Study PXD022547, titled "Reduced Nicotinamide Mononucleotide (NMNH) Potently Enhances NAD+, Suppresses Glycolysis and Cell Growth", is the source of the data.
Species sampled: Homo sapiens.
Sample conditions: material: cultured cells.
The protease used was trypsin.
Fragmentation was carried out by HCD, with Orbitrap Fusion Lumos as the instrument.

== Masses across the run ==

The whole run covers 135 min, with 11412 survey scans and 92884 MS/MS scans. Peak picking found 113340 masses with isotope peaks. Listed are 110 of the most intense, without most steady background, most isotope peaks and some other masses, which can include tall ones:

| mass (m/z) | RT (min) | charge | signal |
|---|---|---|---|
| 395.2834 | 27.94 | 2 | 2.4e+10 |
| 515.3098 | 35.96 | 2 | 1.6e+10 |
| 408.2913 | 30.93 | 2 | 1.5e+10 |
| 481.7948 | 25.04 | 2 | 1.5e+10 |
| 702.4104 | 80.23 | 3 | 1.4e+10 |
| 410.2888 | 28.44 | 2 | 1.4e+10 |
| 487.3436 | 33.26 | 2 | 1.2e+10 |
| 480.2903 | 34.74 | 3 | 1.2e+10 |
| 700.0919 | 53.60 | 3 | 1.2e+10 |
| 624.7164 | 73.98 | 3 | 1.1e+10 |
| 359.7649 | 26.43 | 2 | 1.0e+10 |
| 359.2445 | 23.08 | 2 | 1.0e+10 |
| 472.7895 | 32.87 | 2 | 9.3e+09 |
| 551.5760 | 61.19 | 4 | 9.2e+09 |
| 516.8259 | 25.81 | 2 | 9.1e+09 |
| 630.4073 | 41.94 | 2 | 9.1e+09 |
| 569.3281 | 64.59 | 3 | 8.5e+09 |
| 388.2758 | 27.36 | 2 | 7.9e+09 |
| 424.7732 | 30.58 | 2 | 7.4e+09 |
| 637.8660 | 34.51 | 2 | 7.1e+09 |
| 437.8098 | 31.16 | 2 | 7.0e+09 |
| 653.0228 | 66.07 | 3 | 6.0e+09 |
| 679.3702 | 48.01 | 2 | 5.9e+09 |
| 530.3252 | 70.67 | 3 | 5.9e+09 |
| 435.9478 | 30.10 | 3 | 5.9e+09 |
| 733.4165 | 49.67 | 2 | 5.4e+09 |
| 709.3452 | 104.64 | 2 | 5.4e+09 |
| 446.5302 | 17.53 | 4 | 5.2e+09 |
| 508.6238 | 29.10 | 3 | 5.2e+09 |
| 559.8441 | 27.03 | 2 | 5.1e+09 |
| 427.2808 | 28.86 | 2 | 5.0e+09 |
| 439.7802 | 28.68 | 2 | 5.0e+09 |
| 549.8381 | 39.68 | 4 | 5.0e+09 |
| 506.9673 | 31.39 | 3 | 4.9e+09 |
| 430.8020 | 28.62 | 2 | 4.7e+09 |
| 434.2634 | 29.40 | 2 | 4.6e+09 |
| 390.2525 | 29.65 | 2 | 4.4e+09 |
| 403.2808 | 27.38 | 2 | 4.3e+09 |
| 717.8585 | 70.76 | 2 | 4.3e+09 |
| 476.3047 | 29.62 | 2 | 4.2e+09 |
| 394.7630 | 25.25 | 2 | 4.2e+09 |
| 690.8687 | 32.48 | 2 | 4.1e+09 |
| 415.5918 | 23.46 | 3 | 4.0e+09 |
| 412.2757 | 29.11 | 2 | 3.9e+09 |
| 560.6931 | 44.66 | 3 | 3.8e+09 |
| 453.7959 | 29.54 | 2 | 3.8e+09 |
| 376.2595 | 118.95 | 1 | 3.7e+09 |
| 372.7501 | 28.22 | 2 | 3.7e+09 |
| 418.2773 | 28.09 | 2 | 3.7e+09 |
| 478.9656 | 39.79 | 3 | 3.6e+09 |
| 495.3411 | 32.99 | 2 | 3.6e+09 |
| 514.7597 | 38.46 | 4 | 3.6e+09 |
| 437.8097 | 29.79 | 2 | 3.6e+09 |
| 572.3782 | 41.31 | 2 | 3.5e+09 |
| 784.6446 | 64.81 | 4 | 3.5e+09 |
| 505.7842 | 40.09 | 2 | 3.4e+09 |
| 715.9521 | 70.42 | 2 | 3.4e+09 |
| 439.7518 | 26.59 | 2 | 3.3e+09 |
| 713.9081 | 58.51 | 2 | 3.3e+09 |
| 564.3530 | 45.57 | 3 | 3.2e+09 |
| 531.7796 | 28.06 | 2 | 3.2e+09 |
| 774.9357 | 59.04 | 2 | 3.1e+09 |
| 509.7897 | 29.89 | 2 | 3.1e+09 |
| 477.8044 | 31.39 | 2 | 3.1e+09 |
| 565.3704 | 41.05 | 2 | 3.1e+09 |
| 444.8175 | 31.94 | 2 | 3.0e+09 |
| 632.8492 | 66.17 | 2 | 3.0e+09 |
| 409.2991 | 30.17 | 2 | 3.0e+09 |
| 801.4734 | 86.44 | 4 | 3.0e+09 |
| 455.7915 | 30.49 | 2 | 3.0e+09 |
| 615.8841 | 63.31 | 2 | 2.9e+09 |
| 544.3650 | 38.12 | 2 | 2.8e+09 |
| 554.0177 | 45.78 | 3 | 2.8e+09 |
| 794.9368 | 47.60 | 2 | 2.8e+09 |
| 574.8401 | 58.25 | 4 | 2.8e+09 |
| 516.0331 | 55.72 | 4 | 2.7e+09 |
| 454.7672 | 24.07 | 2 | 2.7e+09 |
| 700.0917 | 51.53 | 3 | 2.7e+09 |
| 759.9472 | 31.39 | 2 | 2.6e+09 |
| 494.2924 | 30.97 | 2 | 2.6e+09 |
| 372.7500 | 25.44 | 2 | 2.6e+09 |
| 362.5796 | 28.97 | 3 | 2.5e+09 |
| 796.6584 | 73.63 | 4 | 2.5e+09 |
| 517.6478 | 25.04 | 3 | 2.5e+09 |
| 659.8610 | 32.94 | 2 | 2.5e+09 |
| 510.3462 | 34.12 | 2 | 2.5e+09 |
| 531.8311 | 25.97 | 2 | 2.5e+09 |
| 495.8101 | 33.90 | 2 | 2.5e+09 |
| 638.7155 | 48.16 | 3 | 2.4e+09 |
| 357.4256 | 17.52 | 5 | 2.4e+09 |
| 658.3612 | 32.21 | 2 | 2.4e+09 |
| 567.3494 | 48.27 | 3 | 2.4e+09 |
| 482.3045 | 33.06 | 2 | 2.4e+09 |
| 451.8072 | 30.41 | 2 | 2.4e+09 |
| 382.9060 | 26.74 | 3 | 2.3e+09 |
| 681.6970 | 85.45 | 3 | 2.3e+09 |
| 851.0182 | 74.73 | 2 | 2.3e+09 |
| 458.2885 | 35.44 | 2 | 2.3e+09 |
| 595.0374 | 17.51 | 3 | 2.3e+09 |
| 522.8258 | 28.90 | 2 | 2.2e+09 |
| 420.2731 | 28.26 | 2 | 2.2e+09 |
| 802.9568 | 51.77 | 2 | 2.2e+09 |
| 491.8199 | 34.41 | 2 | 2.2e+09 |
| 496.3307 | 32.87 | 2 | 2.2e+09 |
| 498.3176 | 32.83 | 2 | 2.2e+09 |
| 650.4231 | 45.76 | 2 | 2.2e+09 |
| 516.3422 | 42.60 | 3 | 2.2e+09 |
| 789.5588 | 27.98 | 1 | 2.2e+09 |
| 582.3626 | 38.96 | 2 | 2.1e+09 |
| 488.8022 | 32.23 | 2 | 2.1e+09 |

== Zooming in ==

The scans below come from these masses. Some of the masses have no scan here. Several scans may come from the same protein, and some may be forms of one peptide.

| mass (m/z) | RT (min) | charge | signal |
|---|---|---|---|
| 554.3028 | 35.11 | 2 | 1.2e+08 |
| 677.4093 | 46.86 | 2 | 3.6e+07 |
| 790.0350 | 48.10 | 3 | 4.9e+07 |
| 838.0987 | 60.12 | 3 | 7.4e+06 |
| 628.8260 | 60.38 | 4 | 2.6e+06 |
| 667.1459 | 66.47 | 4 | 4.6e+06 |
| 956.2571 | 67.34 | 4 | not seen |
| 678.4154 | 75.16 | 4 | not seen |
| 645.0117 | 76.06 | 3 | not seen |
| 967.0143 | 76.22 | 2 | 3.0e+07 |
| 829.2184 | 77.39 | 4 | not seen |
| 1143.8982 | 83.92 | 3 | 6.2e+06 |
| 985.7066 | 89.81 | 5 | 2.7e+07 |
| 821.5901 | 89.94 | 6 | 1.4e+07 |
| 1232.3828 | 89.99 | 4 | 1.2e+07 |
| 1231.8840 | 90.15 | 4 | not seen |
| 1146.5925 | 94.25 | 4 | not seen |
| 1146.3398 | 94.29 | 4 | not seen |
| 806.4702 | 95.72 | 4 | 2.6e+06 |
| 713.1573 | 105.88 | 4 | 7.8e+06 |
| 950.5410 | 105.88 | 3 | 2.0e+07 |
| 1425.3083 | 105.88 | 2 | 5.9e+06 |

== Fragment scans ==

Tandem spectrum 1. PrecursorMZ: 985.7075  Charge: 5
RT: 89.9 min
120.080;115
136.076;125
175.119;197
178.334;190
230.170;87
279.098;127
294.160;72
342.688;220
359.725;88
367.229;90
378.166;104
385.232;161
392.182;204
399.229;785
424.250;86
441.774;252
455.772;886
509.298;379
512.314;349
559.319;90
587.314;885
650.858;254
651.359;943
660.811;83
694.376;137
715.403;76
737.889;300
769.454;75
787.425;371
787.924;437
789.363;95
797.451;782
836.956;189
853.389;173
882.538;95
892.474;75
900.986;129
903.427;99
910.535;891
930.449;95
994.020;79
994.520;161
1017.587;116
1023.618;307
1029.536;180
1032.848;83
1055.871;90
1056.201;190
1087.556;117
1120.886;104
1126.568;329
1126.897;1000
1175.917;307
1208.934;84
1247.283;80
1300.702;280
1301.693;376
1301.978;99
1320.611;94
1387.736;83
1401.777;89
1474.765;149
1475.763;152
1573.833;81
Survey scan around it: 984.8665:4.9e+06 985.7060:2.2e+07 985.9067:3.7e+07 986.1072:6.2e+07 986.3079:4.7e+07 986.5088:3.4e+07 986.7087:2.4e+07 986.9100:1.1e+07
Peaks accounted for:
y1	175.119
y4^2	359.725
y7	1017.587
y7^2	509.298
y10	1300.702
y10^2	650.858
y11	1387.736
y11^2	694.376
y12	1474.765
y12^2	737.889
y13	1573.833
y13^2	787.425
y14^2	836.956
y15^2	900.986
y17^2	994.020
y18^2	1029.536
y25^3	1055.871
y27^3	1126.568
b1	367.229
b2	424.250
b3	587.314
b3^2	294.160
b4^2	342.688
b5	797.451
b5^2	399.229
b6	910.535
b6^2	455.772
b7	1023.618
b7^2	512.314
b9^2	651.359
b28^3	1208.934
y15-NH3^2	892.474
a3	559.319
a5	769.454
a6	882.538
YD internal	279.098
YDV internal	378.166
IYD internal	392.182
PLIIYD internal	715.403
PDAC[Carbamidomethyl]K[TMT6plex]E internal	930.449
immonium F	120.080
immonium Y	136.076
intact tag	230.170
y13^2 isotope	787.924
y17^2 isotope	994.520
y25^3 isotope	1056.201
y27^3 isotope	1126.897
y12 isotope	1475.763
First choice: [TMT6plex]-HGYPLIIYDVFPDAC[Carbamidomethyl]K[TMT6plex]EFQDAGEQVVSSPADVAEK[TMT6plex]ADR 99%

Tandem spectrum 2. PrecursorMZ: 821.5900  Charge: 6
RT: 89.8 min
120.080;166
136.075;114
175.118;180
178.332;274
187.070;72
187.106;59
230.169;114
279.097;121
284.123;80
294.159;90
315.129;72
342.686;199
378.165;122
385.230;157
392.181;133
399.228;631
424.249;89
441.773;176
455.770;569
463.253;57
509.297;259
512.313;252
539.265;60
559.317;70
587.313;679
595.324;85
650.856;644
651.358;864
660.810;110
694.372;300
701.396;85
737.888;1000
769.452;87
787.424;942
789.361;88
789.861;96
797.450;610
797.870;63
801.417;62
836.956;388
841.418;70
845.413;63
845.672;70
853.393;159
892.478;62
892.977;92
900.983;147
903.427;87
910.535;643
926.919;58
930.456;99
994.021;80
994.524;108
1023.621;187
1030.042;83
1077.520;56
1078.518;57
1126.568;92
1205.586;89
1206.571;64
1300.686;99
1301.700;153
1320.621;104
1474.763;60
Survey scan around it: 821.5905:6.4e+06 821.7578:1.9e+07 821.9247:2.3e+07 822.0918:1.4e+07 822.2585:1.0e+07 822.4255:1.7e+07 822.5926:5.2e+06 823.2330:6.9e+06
The same neutral mass as scan 1, in a different charge state and at about the same time. The peaks in common include that scan's y11^2, y12, y12^2, y13^2, y14^2, y15^2, y17^2 and y27^3.
Peaks accounted for:
y1	175.118
y7^2	509.297
y10^2	650.856
y11^2	694.372
y11^3	463.253
y12	1474.763
y12^2	737.888
y13^2	787.424
y14^2	836.956
y15^2	900.983
y17^2	994.021
y27^3	1126.568
b2	424.249
b3	587.313
b3^2	294.159
b4^2	342.686
b5	797.450
b5^2	399.228
b6	910.535
b6^2	455.770
b7	1023.621
b7^2	512.313
b9	1301.700
b9^2	651.358
y15-NH3^2	892.478
a3	559.317
a5	769.452
DA internal	187.070
VS internal	187.106
YD internal	279.097
PDA internal	284.123
QDA internal	315.129
YDV internal	378.165
IYD internal	392.181
PDAC[Carbamidomethyl]K[TMT6plex] internal	801.417
PDAC[Carbamidomethyl]K[TMT6plex]E internal	930.456
immonium F	120.080
immonium Y	136.075
intact tag	230.169
y15-NH3^2 isotope	892.977
y17^2 isotope	994.524
First choice: [TMT6plex]-HGYPLIIYDVFPDAC[Carbamidomethyl]K[TMT6plex]EFQDAGEQVVSSPADVAEK[TMT6plex]ADR 90%

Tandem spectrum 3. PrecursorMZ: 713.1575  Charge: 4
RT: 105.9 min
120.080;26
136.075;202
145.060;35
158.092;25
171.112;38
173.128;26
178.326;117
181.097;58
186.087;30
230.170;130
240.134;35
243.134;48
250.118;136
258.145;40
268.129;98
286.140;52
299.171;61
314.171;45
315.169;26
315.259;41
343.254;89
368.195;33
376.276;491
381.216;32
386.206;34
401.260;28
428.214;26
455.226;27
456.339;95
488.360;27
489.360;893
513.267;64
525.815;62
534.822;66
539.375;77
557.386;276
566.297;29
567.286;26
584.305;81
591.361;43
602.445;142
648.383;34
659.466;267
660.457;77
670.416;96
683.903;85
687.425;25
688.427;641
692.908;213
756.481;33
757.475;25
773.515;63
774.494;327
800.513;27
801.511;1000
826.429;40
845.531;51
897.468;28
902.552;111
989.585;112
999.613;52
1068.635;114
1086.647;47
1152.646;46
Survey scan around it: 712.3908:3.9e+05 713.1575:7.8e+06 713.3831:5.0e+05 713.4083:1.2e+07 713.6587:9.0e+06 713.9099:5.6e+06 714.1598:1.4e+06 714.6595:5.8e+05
Peaks accounted for:
y1	376.276
y2	489.360
y3	602.445
y4	659.466
y5	774.494
y6	845.531
y7	902.552
y8	989.585
y9	1152.646
b1	343.254
b2	456.339
b3	557.386
b4	688.427
b5	801.511
b7	999.613
b8	1086.647
b3-H2O	539.375
b4-H2O	670.416
b8-H2O	1068.635
a1	315.259
a5	773.515
SG internal	145.060
NA-CO internal	158.092
GI internal	171.112
NA internal	186.087
IE internal	243.134
PTS-H2O internal	268.129
PTS internal	286.140
INA internal	299.171
AIE internal	314.171
SIN internal	315.169
SINA internal	386.206
NAIE internal	428.214
PTSIN internal	513.267
PTSINA internal	584.305
immonium Y	136.075
intact tag	230.170
First choice: [TMT6plex]-IITMLPTSINAIEAYSGAN[Deamidated]GILK[TMT6plex] 98%

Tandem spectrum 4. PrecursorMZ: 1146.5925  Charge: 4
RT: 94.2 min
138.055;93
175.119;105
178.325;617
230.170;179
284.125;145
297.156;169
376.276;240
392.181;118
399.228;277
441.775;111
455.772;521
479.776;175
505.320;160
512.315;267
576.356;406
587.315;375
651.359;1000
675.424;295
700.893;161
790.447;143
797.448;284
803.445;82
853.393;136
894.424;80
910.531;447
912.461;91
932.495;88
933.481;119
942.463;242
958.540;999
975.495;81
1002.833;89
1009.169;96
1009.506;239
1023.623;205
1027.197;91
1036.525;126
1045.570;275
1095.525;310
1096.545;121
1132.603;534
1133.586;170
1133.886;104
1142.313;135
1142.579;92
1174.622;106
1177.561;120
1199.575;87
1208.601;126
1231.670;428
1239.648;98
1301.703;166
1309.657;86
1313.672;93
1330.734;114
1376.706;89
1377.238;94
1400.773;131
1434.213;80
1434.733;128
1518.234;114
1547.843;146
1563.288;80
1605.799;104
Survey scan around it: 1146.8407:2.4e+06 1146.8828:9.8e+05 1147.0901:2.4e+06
Peaks accounted for:
y1	376.276
y2	505.320
y3	576.356
y4	675.424
y5	790.447
y7	958.540
y7^2	479.776
y8	1045.570
y9	1132.603
y10	1231.670
y11	1330.734
y24^2	1518.234
b3	587.315
b5	797.448
b5^2	399.228
b6	910.531
b6^2	455.772
b7	1023.623
b7^2	512.315
b9	1301.703
b9^2	651.359
b10	1400.773
b10^2	700.893
b11	1547.843
b16^2	1174.622
b19^2	1376.706
b20^2	1434.213
PDA internal	284.125
IYD internal	392.181
intact tag	230.170
First choice: [TMT6plex]-HGYPLIIYDVFPDAC[Carbamidomethyl]K[TMT6plex]EFQDAGEQVVSSPADVAEK[TMT6plex] isolated at M+1 98%

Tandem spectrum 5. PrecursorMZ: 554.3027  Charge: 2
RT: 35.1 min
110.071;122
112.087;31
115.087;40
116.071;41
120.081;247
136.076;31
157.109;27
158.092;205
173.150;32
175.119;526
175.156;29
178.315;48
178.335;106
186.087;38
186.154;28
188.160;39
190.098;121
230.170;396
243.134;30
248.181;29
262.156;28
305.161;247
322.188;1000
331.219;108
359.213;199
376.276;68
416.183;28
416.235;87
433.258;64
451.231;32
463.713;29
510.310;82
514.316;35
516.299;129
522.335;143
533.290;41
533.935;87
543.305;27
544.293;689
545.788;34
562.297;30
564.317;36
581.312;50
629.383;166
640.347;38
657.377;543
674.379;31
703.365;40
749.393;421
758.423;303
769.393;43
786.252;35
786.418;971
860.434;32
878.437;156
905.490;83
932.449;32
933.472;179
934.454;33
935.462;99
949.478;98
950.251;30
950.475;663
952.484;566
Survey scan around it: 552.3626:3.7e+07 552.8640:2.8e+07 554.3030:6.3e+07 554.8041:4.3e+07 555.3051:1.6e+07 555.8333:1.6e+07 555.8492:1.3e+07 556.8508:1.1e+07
Peaks accounted for:
y1	175.119
y2	322.188
y3	451.231
y4	564.317
b2	416.235
b3	544.293
b4	657.377
b5	786.418
y1-H2O	157.109
y1-NH3	158.092
y2-NH3	305.161
b4-NH3	640.347
b5-NH3	769.393
a3	516.299
a4	629.383
a5	758.423
precursor-NH3^2	545.788
IE internal	243.134
immonium R-NH3	112.087
immonium F	120.081
intact tag	230.170
First choice: [TMT6plex]-DAQIEFR 90%

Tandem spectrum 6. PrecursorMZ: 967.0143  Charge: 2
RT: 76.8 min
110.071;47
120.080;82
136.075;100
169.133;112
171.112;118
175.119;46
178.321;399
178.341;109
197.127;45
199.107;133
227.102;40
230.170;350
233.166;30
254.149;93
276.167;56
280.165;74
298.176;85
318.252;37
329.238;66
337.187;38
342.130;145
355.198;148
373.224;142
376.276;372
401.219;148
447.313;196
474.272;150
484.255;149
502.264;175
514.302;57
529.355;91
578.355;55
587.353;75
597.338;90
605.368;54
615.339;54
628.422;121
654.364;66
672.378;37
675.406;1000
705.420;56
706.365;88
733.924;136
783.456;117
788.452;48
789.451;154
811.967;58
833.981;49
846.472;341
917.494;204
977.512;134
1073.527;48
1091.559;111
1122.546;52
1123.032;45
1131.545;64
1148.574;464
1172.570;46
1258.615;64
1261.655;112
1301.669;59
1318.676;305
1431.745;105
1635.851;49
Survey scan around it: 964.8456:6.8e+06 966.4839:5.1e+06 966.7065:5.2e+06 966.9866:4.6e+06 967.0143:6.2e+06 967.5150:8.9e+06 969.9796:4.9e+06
Peaks accounted for:
y1	376.276
y2	447.313
y3	578.355
y4	675.406
y5	789.451
y6	846.472
y7	977.512
y8	1091.559
y9	1148.574
y10	1261.655
y11	1318.676
y12	1431.745
y14	1635.851
b2	199.107
b3	298.176
b4	355.198
b5	502.264
b6	615.339
b7	672.378
b13	1258.615
y9-NH3	1131.545
y11-NH3	1301.669
b3-H2O	280.165
b4-H2O	337.187
b5-H2O	484.255
b6-H2O	597.338
b7-H2O	654.364
a2	171.112
a5	474.272
a6	587.353
PV-CO internal	169.133
PV internal	197.127
PVG internal	254.149
PVGF internal	401.219
PVGFI internal	514.302
immonium F	120.080
intact tag	230.170
First choice: TPVGFIGLGNMGNPMAK[TMT6plex] 99%

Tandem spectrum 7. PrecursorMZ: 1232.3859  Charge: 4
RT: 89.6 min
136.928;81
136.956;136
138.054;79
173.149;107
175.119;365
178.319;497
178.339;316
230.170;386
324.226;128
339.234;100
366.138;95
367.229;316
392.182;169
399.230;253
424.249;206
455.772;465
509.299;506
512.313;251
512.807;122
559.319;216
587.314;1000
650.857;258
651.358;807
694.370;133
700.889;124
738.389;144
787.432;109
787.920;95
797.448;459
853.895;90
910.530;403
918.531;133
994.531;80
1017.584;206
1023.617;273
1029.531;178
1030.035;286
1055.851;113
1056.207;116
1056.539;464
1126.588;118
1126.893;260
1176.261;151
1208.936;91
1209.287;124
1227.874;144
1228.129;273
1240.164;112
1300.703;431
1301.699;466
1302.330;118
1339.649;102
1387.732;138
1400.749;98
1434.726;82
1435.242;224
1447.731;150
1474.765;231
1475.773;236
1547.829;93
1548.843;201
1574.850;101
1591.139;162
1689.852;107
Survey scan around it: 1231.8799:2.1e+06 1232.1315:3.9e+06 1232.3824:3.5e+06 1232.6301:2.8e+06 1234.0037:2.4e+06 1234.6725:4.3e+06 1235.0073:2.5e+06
Peaks accounted for:
y1	175.119
y6	918.531
y7	1017.584
y7^2	509.299
y10	1300.703
y10^2	650.857
y11	1387.732
y11^2	694.370
y12	1474.765
y13^2	787.432
y18^2	1029.531
y25^3	1055.851
b1	367.229
b2	424.249
b3	587.314
b5	797.448
b5^2	399.230
b6	910.530
b6^2	455.772
b7	1023.617
b7^2	512.313
b9	1301.699
b9^2	651.358
b10^2	700.889
b11	1547.829
b28^3	1208.936
a1	339.234
a3	559.319
PLI internal	324.226
IYD internal	392.182
intact tag	230.170
y18^2 isotope	1030.035
y12 isotope	1475.773
b11 isotope	1548.843
First choice: [TMT6plex]-HGYPLIIYDVFPDAC[Carbamidomethyl]K[TMT6plex]EFQDAGEQVVSSPADVAEK[TMT6plex]ADR isolated at M+2 90%

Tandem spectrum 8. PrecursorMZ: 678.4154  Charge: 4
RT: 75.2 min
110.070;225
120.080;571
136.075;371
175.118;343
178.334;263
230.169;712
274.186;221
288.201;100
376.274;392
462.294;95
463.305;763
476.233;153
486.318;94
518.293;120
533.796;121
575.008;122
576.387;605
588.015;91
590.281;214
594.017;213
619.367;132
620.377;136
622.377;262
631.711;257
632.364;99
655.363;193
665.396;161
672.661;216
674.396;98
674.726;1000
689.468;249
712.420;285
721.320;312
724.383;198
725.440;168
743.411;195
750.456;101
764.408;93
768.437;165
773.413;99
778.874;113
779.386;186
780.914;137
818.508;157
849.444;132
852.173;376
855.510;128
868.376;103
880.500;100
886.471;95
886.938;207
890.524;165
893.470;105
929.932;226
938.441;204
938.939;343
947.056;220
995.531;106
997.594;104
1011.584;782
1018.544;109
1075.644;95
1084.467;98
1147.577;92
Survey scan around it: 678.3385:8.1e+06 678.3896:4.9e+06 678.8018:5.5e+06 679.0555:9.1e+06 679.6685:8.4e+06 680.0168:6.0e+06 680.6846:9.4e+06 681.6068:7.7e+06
Peaks accounted for:
y1	376.274
y2	463.305
y3	576.387
y4	689.468
y5	818.508
y8	1075.644
y13^3	620.377
b7^2	533.796
b8^2	712.420
b11^3	575.008
b12^2	890.524
b12^3	594.017
b13^2	947.056
b13^3	631.711
b14^2	1011.584
b14^3	674.726
immonium H	110.070
intact tag	230.169
First choice: [TMT6plex]-RLHSEVDK[TMT6plex]VLSGLEILSK[TMT6plex] 99%

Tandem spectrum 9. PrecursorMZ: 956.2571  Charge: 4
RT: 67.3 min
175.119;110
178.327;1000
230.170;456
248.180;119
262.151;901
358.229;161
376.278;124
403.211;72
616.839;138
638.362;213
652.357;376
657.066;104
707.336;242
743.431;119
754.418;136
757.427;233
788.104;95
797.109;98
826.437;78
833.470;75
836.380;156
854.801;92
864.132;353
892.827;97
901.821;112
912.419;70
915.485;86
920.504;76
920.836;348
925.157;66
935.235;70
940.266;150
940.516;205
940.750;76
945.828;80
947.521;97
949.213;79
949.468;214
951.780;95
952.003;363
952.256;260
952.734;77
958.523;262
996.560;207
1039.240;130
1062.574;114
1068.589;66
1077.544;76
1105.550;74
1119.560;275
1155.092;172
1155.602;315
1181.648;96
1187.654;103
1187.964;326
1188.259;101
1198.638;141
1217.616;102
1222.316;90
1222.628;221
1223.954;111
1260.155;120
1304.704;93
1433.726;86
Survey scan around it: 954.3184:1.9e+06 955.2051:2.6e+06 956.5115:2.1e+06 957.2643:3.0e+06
Peaks accounted for:
y1	175.119
y2	262.151
y7	707.336
y8	836.380
y9	949.468
y11	1119.560
y14	1433.726
y19^2	1155.092
y21^2	1260.155
y27^3	1155.602
b1	358.229
b6^2	616.839
b7^2	652.357
b9^2	757.427
b14^3	797.109
b16^3	864.132
b17^3	901.821
b18^3	920.836
b19^3	958.523
b21^3	1039.240
precursor-NH3^4	952.003
intact tag	230.170
precursor-NH3^4 isotope	952.256
First choice: [TMT6plex]-QQMEEK[TMT6plex]APLPK[TMT6plex]YEESNLGLLESSVGDSR 90%

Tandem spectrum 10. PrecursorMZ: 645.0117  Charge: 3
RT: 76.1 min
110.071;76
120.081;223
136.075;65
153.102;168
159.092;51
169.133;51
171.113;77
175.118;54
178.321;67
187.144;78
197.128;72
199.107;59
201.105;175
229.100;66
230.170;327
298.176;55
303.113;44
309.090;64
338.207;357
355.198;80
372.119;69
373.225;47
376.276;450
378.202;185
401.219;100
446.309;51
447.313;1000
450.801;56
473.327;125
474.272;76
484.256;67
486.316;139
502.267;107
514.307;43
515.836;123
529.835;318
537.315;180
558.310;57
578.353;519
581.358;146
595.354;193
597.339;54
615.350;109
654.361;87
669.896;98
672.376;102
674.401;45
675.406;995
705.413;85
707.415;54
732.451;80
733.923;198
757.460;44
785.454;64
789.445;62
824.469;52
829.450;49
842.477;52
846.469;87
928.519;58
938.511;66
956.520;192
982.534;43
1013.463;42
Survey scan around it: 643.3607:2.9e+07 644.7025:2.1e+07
Same neutral mass as scan 6, in a different charge state. Shared peaks include that scan's b6, b7, y1, y2, y3, y4, y5 and y6.
Peaks accounted for:
y1	376.276
y2	447.313
y3	578.353
y4	675.406
y4^2	338.207
y5	789.445
y6	846.469
b2	199.107
b3	298.176
b4	355.198
b5	502.267
b6	615.350
b7	672.376
b8	785.454
b9	842.477
b10	956.520
y6-NH3	829.450
b5-H2O	484.256
b6-H2O	597.339
b7-H2O	654.361
b9-H2O	824.469
b10-H2O	938.511
a2	171.113
a5	474.272
a8	757.460
a10	928.519
PV-CO internal	169.133
PV internal	197.128
PM-CO internal	201.105
PM internal	229.100
GNM internal	303.113
PVGF internal	401.219
immonium F	120.081
intact tag	230.170
First choice: TPVGFIGLGNMGNPMAK[TMT6plex] 99%

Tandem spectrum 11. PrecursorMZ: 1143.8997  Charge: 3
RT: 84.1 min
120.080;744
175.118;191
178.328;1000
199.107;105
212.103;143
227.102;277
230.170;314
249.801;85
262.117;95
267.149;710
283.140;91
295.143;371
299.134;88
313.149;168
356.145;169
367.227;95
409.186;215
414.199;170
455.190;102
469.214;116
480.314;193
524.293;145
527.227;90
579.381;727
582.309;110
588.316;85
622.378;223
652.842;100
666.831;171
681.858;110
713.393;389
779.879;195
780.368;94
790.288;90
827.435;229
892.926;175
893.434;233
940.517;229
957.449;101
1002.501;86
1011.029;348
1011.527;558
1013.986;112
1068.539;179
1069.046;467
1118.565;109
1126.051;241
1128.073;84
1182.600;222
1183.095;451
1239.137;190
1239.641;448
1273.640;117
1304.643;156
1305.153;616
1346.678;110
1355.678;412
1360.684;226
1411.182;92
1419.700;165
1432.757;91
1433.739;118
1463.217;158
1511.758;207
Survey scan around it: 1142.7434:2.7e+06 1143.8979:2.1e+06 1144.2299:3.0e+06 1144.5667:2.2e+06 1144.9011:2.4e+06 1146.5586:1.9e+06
Peaks accounted for: no assignments
First choice: no confident match

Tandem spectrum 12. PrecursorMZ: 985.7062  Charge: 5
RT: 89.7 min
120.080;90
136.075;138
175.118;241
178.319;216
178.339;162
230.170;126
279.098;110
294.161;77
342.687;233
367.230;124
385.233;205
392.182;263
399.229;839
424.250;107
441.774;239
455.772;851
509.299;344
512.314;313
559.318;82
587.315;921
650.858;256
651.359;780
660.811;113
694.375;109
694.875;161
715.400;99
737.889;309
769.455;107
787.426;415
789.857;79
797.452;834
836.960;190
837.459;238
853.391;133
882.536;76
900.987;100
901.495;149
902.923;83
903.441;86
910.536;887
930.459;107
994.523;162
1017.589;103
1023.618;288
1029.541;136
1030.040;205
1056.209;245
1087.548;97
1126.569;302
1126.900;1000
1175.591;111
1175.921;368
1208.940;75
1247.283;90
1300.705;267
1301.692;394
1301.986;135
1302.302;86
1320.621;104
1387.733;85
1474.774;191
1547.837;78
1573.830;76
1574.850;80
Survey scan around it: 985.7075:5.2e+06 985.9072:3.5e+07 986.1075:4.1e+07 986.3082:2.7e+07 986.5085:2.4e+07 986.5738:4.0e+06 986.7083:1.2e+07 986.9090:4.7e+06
The same neutral mass as scan 2, at another charge and at about the same time. The peaks in common include that scan's y10^2, y11^2, y12, y12^2, y13^2, y14^2, y15^2 and y27^3.
Peaks accounted for:
y1	175.118
y7	1017.589
y7^2	509.299
y10	1300.705
y10^2	650.858
y11	1387.733
y11^2	694.375
y12	1474.774
y12^2	737.889
y13	1573.830
y13^2	787.426
y14^2	836.960
y15^2	900.987
y18^2	1029.541
y27^3	1126.569
y28^3	1175.591
b1	367.230
b2	424.250
b3	587.315
b3^2	294.161
b4^2	342.687
b5	797.452
b5^2	399.229
b6	910.536
b6^2	455.772
b7	1023.618
b7^2	512.314
b9^2	651.359
b11	1547.837
b28^3	1208.940
y6-NH3	901.495
a3	559.318
a5	769.455
a6	882.536
YD internal	279.098
IYD internal	392.182
PLIIYD internal	715.400
PDAC[Carbamidomethyl]K[TMT6plex]E internal	930.459
immonium F	120.080
immonium Y	136.075
intact tag	230.170
y11^2 isotope	694.875
y14^2 isotope	837.459
y18^2 isotope	1030.040
y27^3 isotope	1126.900
y28^3 isotope	1175.921
First choice: [TMT6plex]-HGYPLIIYDVFPDAC[Carbamidomethyl]K[TMT6plex]EFQDAGEQVVSSPADVAEK[TMT6plex]ADR 99%

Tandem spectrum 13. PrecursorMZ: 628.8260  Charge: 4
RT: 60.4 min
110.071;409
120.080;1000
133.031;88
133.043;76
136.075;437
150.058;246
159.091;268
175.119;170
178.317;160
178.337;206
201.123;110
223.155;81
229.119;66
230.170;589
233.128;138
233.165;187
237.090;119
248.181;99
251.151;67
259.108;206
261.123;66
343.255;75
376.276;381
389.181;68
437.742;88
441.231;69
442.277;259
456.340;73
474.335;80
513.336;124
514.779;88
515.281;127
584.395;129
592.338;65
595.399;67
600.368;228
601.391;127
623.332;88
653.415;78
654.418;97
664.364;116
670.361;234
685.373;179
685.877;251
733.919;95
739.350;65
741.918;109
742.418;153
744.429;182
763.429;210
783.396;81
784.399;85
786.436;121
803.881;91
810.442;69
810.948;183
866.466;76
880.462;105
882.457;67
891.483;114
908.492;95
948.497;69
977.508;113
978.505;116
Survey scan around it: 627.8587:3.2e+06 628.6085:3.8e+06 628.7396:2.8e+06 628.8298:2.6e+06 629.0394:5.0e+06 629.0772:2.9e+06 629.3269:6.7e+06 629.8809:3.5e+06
Peaks accounted for:
y1	376.276
y2	513.336
y3	600.368
y4	763.429
y5	891.483
y6^2	514.779
y9^2	685.373
y10^2	741.918
y11^2	810.442
b2-H2O	259.108
PYQ internal	389.181
immonium H	110.071
immonium F	120.080
immonium Y	136.075
intact tag	230.170
y9^2 isotope	685.877
y10^2 isotope	742.418
First choice: [Acetyl]-SFIDPYQHIIVEHQYSHK[TMT6plex] 99%

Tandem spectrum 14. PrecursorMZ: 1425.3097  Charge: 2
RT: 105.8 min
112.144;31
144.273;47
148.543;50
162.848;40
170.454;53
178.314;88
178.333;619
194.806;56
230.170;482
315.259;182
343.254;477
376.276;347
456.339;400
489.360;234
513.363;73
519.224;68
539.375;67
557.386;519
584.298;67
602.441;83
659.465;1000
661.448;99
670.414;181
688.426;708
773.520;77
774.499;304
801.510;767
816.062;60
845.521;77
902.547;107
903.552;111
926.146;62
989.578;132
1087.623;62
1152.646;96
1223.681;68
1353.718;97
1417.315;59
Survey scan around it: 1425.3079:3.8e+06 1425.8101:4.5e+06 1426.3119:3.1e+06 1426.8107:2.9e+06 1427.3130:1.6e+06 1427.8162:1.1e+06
Same neutral mass as scan 3, in a different charge state and at about the same time. Shared peaks include scan 3's y2, y3, y4, y5, y6, y7, y8 and y9.
Peaks accounted for:
y1	376.276
y2	489.360
y3	602.441
y4	659.465
y5	774.499
y6	845.521
y7	902.547
y8	989.578
y9	1152.646
y10	1223.681
b1	343.254
b2	456.339
b3	557.386
b4	688.426
b5	801.510
b3-H2O	539.375
b4-H2O	670.414
a1	315.259
a5	773.520
intact tag	230.170
y7 isotope	903.552
First choice: [TMT6plex]-IITMLPTSINAIEAYSGAN[Deamidated]GILK[TMT6plex] 99%

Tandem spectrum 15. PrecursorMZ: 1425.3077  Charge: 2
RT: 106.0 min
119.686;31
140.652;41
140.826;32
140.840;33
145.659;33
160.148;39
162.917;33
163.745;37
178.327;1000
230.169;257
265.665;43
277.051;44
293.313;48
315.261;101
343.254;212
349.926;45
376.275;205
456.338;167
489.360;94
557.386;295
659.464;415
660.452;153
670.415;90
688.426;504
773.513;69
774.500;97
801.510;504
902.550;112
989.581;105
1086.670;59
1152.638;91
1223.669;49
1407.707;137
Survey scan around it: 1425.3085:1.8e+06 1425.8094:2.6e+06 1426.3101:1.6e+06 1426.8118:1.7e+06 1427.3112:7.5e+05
The same neutral mass as scan 3, in a different charge state and at about the same time. Recurring here: scan 3's b4, b5, y1, y2, y4, y7, y8 and y9.
Peaks accounted for:
y1	376.275
y2	489.360
y4	659.464
y7	902.550
y8	989.581
y9	1152.638
b1	343.254
b2	456.338
b3	557.386
b4	688.426
b5	801.510
b4-H2O	670.415
a1	315.261
a5	773.513
intact tag	230.169
First choice: [TMT6plex]-IITMLPTSINAIEAYSGAN[Deamidated]GILK[TMT6plex] 95%

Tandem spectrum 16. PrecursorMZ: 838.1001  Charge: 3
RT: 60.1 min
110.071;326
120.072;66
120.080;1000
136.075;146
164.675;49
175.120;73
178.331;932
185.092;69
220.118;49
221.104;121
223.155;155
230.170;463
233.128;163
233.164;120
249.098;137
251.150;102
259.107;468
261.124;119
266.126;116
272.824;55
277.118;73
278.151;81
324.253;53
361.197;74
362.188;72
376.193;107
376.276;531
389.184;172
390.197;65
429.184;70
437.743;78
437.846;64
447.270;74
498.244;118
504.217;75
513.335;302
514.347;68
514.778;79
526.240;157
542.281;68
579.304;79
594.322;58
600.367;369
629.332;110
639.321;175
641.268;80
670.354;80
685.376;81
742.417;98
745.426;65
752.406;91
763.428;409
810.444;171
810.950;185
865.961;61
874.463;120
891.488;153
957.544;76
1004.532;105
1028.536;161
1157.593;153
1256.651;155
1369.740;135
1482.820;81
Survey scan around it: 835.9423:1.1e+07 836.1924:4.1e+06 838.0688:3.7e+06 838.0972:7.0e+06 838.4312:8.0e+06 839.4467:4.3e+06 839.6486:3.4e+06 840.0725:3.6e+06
Same neutral mass as scan 13, in a different charge state and at about the same time. The peaks in common include scan 13's y1, y2, y3, y4, y5, y6^2, y9^2 and y11^2.
Peaks accounted for:
y1	376.276
y2	513.335
y3	600.367
y4	763.428
y5	891.488
y6	1028.536
y6^2	514.778
y7	1157.593
y7^2	579.304
y9	1369.740
y9^2	685.376
y10	1482.820
y11^2	810.444
y12^2	874.463
y14^2	1004.532
b2	277.118
b3	390.197
b10	1256.651
y4-H2O	745.426
y12-NH3^2	865.961
b2-H2O	259.107
HI-CO internal	223.155
PY-CO internal	233.128
HI internal	251.150
PY internal	261.124
QH internal	266.126
PYQ internal	389.184
PYQH internal	526.240
PYQHI internal	639.321
PYQHII internal	752.406
immonium H	110.071
immonium F	120.080
immonium Y	136.075
intact tag	230.170
y11^2 isotope	810.950
First choice: [Acetyl]-SFIDPYQHIIVEHQYSHK[TMT6plex] 99%

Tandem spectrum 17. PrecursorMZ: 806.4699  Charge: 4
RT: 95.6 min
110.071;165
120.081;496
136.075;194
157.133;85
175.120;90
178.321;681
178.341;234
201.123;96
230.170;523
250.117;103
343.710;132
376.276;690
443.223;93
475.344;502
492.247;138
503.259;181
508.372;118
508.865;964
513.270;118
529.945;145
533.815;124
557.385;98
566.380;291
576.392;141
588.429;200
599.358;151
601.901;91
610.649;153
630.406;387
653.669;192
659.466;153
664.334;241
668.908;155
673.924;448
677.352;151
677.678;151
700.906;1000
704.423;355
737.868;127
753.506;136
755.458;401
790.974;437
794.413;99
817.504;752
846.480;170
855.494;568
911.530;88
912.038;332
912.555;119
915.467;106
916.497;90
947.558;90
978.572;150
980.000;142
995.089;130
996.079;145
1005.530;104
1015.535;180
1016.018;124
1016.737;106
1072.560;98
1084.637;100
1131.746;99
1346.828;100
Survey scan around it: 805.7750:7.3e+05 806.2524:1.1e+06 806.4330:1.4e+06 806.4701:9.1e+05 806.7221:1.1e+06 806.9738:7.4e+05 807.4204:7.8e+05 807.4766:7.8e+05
Peaks accounted for:
y1	376.276
y5^2	508.865
y6	1131.746
y6^2	566.380
y7^2	601.901
y8^2	630.406
y9	1346.828
y9^2	673.924
y10^2	755.458
y11^2	790.974
y12^2	855.494
y13^2	912.038
y14^2	947.558
b3	557.385
b4	704.423
b5	817.504
b5-CH4SO	753.506
b8-H2O	1084.637
SI internal	201.123
PTSIN internal	513.270
immonium Y	136.075
intact tag	230.170
First choice: [TMT6plex]-IITM[Oxidation]LPTSINAIEAYSGAN[Deamidated]GILK[TMT6plex]K[TMT6plex] 99%

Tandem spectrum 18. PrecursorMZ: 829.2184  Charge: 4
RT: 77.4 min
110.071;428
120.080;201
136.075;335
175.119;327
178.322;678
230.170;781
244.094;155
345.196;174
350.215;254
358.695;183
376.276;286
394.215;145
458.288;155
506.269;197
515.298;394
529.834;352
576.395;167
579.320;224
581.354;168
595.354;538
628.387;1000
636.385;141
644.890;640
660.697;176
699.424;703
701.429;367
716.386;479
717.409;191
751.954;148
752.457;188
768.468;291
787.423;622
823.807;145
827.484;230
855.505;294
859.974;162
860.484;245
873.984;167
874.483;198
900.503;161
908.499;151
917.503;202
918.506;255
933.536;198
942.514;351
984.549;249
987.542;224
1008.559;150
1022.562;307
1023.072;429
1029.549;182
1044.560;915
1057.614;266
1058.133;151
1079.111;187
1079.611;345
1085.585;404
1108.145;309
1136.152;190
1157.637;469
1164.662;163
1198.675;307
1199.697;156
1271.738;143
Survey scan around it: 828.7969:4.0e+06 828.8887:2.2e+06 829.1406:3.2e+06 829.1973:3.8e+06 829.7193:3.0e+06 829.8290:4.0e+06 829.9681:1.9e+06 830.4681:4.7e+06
Peaks accounted for:
y1	175.119
y4	579.320
y5	716.386
y5^2	358.695
y6	787.423
y6^2	394.215
y7	900.503
y8	987.542
y9	1044.560
y10	1157.637
b1	345.196
b2	458.288
b3	515.298
b4	628.387
b5	699.424
b6	827.484
b7	942.514
b8	1029.549
b13^2	873.984
b14^2	917.503
b16^2	1022.562
b17^2	1079.111
b14-H2O^2	908.499
b20-H2O^2	1198.675
QD internal	244.094
immonium H	110.071
immonium Y	136.075
intact tag	230.170
b13^2 isotope	874.483
b16^2 isotope	1023.072
b17^2 isotope	1079.611
First choice: [TMT6plex]-DLGLAQDSATSTK[TMT6plex]SPILLGSLAHQIYR 99%

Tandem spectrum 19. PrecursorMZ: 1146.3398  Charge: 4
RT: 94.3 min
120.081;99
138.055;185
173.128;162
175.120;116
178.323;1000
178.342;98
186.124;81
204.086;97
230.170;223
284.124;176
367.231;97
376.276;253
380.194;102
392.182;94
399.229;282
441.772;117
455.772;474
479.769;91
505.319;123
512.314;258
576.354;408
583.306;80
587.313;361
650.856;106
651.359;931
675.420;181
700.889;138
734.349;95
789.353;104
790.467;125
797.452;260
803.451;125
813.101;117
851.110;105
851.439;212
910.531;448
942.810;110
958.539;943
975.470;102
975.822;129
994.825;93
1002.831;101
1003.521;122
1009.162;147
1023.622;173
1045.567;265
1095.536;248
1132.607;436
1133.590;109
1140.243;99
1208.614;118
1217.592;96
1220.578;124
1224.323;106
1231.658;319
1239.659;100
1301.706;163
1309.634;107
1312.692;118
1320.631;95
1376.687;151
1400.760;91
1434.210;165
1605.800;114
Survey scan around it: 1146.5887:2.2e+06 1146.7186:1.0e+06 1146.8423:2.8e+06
Compared with scan 12, the neutral mass is about 342.16 Da lighter. Recurring here: scan 12's b3, b5, b5^2, b6, b6^2, b7, b7^2 and b9^2. Moved by the same mass, divided by the ion's charge: scan 12's y7 to 675.420 (y4 here), y10 to 958.539 (y7 here), y10^2 to 479.769 (y7^2 here), y11 to 1045.567 (y8 here), y12 to 1132.607 (y9 here).
Peaks accounted for:
y1	376.276
y2	505.319
y3	576.354
y4	675.420
y7	958.539
y7^2	479.769
y8	1045.567
y9	1132.607
y10	1231.658
b1	367.231
b3	587.313
b5	797.452
b5^2	399.229
b6	910.531
b6^2	455.772
b7	1023.622
b7^2	512.314
b9	1301.706
b9^2	651.359
b10	1400.760
b10^2	700.889
b18^2	1312.692
b19^2	1376.687
b20^2	1434.210
PDA internal	284.124
IYD internal	392.182
immonium F	120.081
intact tag	230.170
First choice: [TMT6plex]-HGYPLIIYDVFPDAC[Carbamidomethyl]K[TMT6plex]EFQDAGEQVVSSPADVAEK[TMT6plex] 99%

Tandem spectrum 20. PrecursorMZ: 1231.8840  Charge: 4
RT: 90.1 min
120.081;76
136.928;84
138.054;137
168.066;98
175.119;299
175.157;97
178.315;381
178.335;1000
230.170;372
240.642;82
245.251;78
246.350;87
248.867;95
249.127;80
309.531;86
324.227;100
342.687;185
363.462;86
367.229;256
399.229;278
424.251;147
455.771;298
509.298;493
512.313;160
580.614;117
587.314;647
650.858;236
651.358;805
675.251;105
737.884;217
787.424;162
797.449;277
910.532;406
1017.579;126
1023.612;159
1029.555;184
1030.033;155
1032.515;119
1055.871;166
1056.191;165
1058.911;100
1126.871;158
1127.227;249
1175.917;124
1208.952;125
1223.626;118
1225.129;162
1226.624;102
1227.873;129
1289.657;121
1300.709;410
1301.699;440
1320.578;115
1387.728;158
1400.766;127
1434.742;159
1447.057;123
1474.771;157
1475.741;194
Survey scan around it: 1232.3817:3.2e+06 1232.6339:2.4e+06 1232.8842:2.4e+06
The same neutral mass as scan 1, in a different charge state and at about the same time. The peaks in common include scan 1's y7^2, y10, y10^2, y11, y12, y12^2, y13^2 and y25^3.
Peaks accounted for:
y1	175.119
y7	1017.579
y7^2	509.298
y10	1300.709
y10^2	650.858
y11	1387.728
y12	1474.771
y12^2	737.884
y13^2	787.424
y25^3	1055.871
b1	367.229
b2	424.251
b3	587.314
b4^2	342.687
b5	797.449
b5^2	399.229
b6	910.532
b6^2	455.771
b7	1023.612
b7^2	512.313
b9	1301.699
b9^2	651.358
b10	1400.766
b28^3	1208.952
PLI internal	324.227
immonium F	120.081
intact tag	230.170
First choice: [TMT6plex]-HGYPLIIYDVFPDAC[Carbamidomethyl]K[TMT6plex]EFQDAGEQVVSSPADVAEK[TMT6plex]ADR 90%

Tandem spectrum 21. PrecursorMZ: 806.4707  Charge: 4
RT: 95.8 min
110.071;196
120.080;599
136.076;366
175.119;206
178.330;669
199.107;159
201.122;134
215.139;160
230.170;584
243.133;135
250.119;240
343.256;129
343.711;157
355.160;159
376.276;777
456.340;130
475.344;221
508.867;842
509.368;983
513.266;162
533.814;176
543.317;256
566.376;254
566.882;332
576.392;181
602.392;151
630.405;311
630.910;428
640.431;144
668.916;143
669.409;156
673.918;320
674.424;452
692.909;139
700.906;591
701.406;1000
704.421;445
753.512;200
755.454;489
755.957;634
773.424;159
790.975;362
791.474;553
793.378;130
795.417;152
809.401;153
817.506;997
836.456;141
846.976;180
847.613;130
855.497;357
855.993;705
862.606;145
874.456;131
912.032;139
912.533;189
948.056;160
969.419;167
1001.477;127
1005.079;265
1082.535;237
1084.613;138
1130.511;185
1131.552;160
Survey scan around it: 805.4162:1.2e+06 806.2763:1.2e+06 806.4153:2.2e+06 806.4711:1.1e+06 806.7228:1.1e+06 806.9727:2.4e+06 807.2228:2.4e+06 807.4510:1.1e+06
Same precursor as scan 17 and at about the same time. The peaks in common include scan 17's y5^2, y6^2, y8^2, y9^2, y10^2, y11^2, y12^2 and y13^2.
Peaks accounted for:
y1	376.276
y5^2	508.867
y6^2	566.376
y8^2	630.405
y9^2	673.918
y10^2	755.454
y11^2	790.975
y12^2	855.497
y13^2	912.032
b1	343.256
b2	456.340
b4	704.421
b5	817.506
y12-NH3^2	846.976
b5-CH4SO	753.512
b8-H2O	1084.613
PTSIN internal	513.266
immonium Y	136.076
intact tag	230.170
y5^2 isotope	509.368
y6^2 isotope	566.882
y8^2 isotope	630.910
y9^2 isotope	674.424
y10^2 isotope	755.957
y11^2 isotope	791.474
y12^2 isotope	855.993
y13^2 isotope	912.533
First choice: [TMT6plex]-IITM[Oxidation]LPTSINAIEAYSGAN[Deamidated]GILK[TMT6plex]K[TMT6plex] 95%

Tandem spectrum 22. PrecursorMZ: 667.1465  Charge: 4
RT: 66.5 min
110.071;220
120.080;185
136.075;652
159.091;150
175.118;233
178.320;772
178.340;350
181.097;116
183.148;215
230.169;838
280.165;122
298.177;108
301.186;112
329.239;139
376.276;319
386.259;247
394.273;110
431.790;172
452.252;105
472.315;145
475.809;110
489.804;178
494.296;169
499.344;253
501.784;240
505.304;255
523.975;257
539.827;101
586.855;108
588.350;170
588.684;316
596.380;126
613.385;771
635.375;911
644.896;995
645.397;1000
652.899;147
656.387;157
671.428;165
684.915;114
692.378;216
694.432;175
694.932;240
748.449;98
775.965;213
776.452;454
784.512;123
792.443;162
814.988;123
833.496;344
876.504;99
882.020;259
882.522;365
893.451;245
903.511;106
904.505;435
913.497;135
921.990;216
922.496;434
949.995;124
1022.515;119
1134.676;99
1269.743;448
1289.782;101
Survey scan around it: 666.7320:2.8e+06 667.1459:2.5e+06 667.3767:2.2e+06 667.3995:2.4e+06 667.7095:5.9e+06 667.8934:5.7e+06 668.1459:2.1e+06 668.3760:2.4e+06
Peaks accounted for:
y1	376.276
y3^2	431.790
y5^2	539.827
y6^2	596.380
y7^2	644.896
y8^2	694.432
y9^2	775.965
y11^3	588.350
b2	505.304
b6	903.511
b6^2	452.252
b7^2	501.784
immonium Y	136.075
intact tag	230.169
y11^3 isotope	588.684
y7^2 isotope	645.397
y8^2 isotope	694.932
First choice: M[Oxidation]K[TMT6plex]PLMGVIYVPLTDK[TMT6plex]EK[TMT6plex] 80% or MK[TMT6plex]PLM[Oxidation]GVIYVPLTDK[TMT6plex]EK[TMT6plex] 20%
The doubt is over which residue is modified.

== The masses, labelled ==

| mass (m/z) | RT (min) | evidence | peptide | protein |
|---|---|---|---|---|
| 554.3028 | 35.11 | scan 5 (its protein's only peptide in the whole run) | [TMT6plex]-DAQIEFR | CFAP210 (rests on one peptide) |
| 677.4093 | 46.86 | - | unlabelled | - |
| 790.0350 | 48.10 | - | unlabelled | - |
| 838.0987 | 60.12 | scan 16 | [Acetyl]-SFIDPYQHIIVEHQYSHK[TMT6plex] | PLA2G4A |
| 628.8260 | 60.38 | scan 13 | [Acetyl]-SFIDPYQHIIVEHQYSHK[TMT6plex] | PLA2G4A |
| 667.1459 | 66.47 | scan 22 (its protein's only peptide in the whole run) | M[Oxidation]K[TMT6plex]PLMGVIYVPLTDK[TMT6plex]EK[TMT6plex] (site uncertain) | PCMT1 (rests on one peptide) |
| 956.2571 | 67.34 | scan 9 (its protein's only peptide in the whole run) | [TMT6plex]-QQMEEK[TMT6plex]APLPK[TMT6plex]YEESNLGLLESSVGDSR | SETD3 (rests on one peptide) |
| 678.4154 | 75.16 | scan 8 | [TMT6plex]-RLHSEVDK[TMT6plex]VLSGLEILSK[TMT6plex] | INPPL1 |
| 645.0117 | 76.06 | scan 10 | TPVGFIGLGNMGNPMAK[TMT6plex] | HIBADH |
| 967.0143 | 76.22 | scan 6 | TPVGFIGLGNMGNPMAK[TMT6plex] | HIBADH |
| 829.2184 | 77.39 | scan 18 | [TMT6plex]-DLGLAQDSATSTK[TMT6plex]SPILLGSLAHQIYR | HIBADH |
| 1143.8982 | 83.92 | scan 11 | unlabelled | - |
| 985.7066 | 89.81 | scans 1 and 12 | [TMT6plex]-HGYPLIIYDVFPDAC[Carbamidomethyl]K[TMT6plex]EFQDAGEQVVSSPADVAEK[TMT6plex]ADR | HIBADH |
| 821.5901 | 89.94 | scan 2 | [TMT6plex]-HGYPLIIYDVFPDAC[Carbamidomethyl]K[TMT6plex]EFQDAGEQVVSSPADVAEK[TMT6plex]ADR | HIBADH |
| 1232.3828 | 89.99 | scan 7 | [TMT6plex]-HGYPLIIYDVFPDAC[Carbamidomethyl]K[TMT6plex]EFQDAGEQVVSSPADVAEK[TMT6plex]ADR isolated at M+2 | HIBADH |
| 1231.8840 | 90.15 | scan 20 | [TMT6plex]-HGYPLIIYDVFPDAC[Carbamidomethyl]K[TMT6plex]EFQDAGEQVVSSPADVAEK[TMT6plex]ADR | HIBADH |
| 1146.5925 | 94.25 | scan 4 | [TMT6plex]-HGYPLIIYDVFPDAC[Carbamidomethyl]K[TMT6plex]EFQDAGEQVVSSPADVAEK[TMT6plex] isolated at M+1 | HIBADH |
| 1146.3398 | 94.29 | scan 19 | [TMT6plex]-HGYPLIIYDVFPDAC[Carbamidomethyl]K[TMT6plex]EFQDAGEQVVSSPADVAEK[TMT6plex] | HIBADH |
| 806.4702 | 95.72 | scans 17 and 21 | [TMT6plex]-IITM[Oxidation]LPTSINAIEAYSGAN[Deamidated]GILK[TMT6plex]K[TMT6plex] | HIBADH |
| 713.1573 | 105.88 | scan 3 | [TMT6plex]-IITMLPTSINAIEAYSGAN[Deamidated]GILK[TMT6plex] | HIBADH |
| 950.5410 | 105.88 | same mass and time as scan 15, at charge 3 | [TMT6plex]-IITMLPTSINAIEAYSGAN[Deamidated]GILK[TMT6plex] | HIBADH |
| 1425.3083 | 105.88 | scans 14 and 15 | [TMT6plex]-IITMLPTSINAIEAYSGAN[Deamidated]GILK[TMT6plex] | HIBADH |

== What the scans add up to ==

- Scans 1, 2, 3, 4, 6, 7, 10, 12, 14, 15, 17, 18, 19, 20 and 21: 6 peptides of 3-hydroxyisobutyrate dehydrogenase, mitochondrial (HIBADH, P31937). These scans cover residues 40-56, 61-122 and 285-311 of its 336 residues.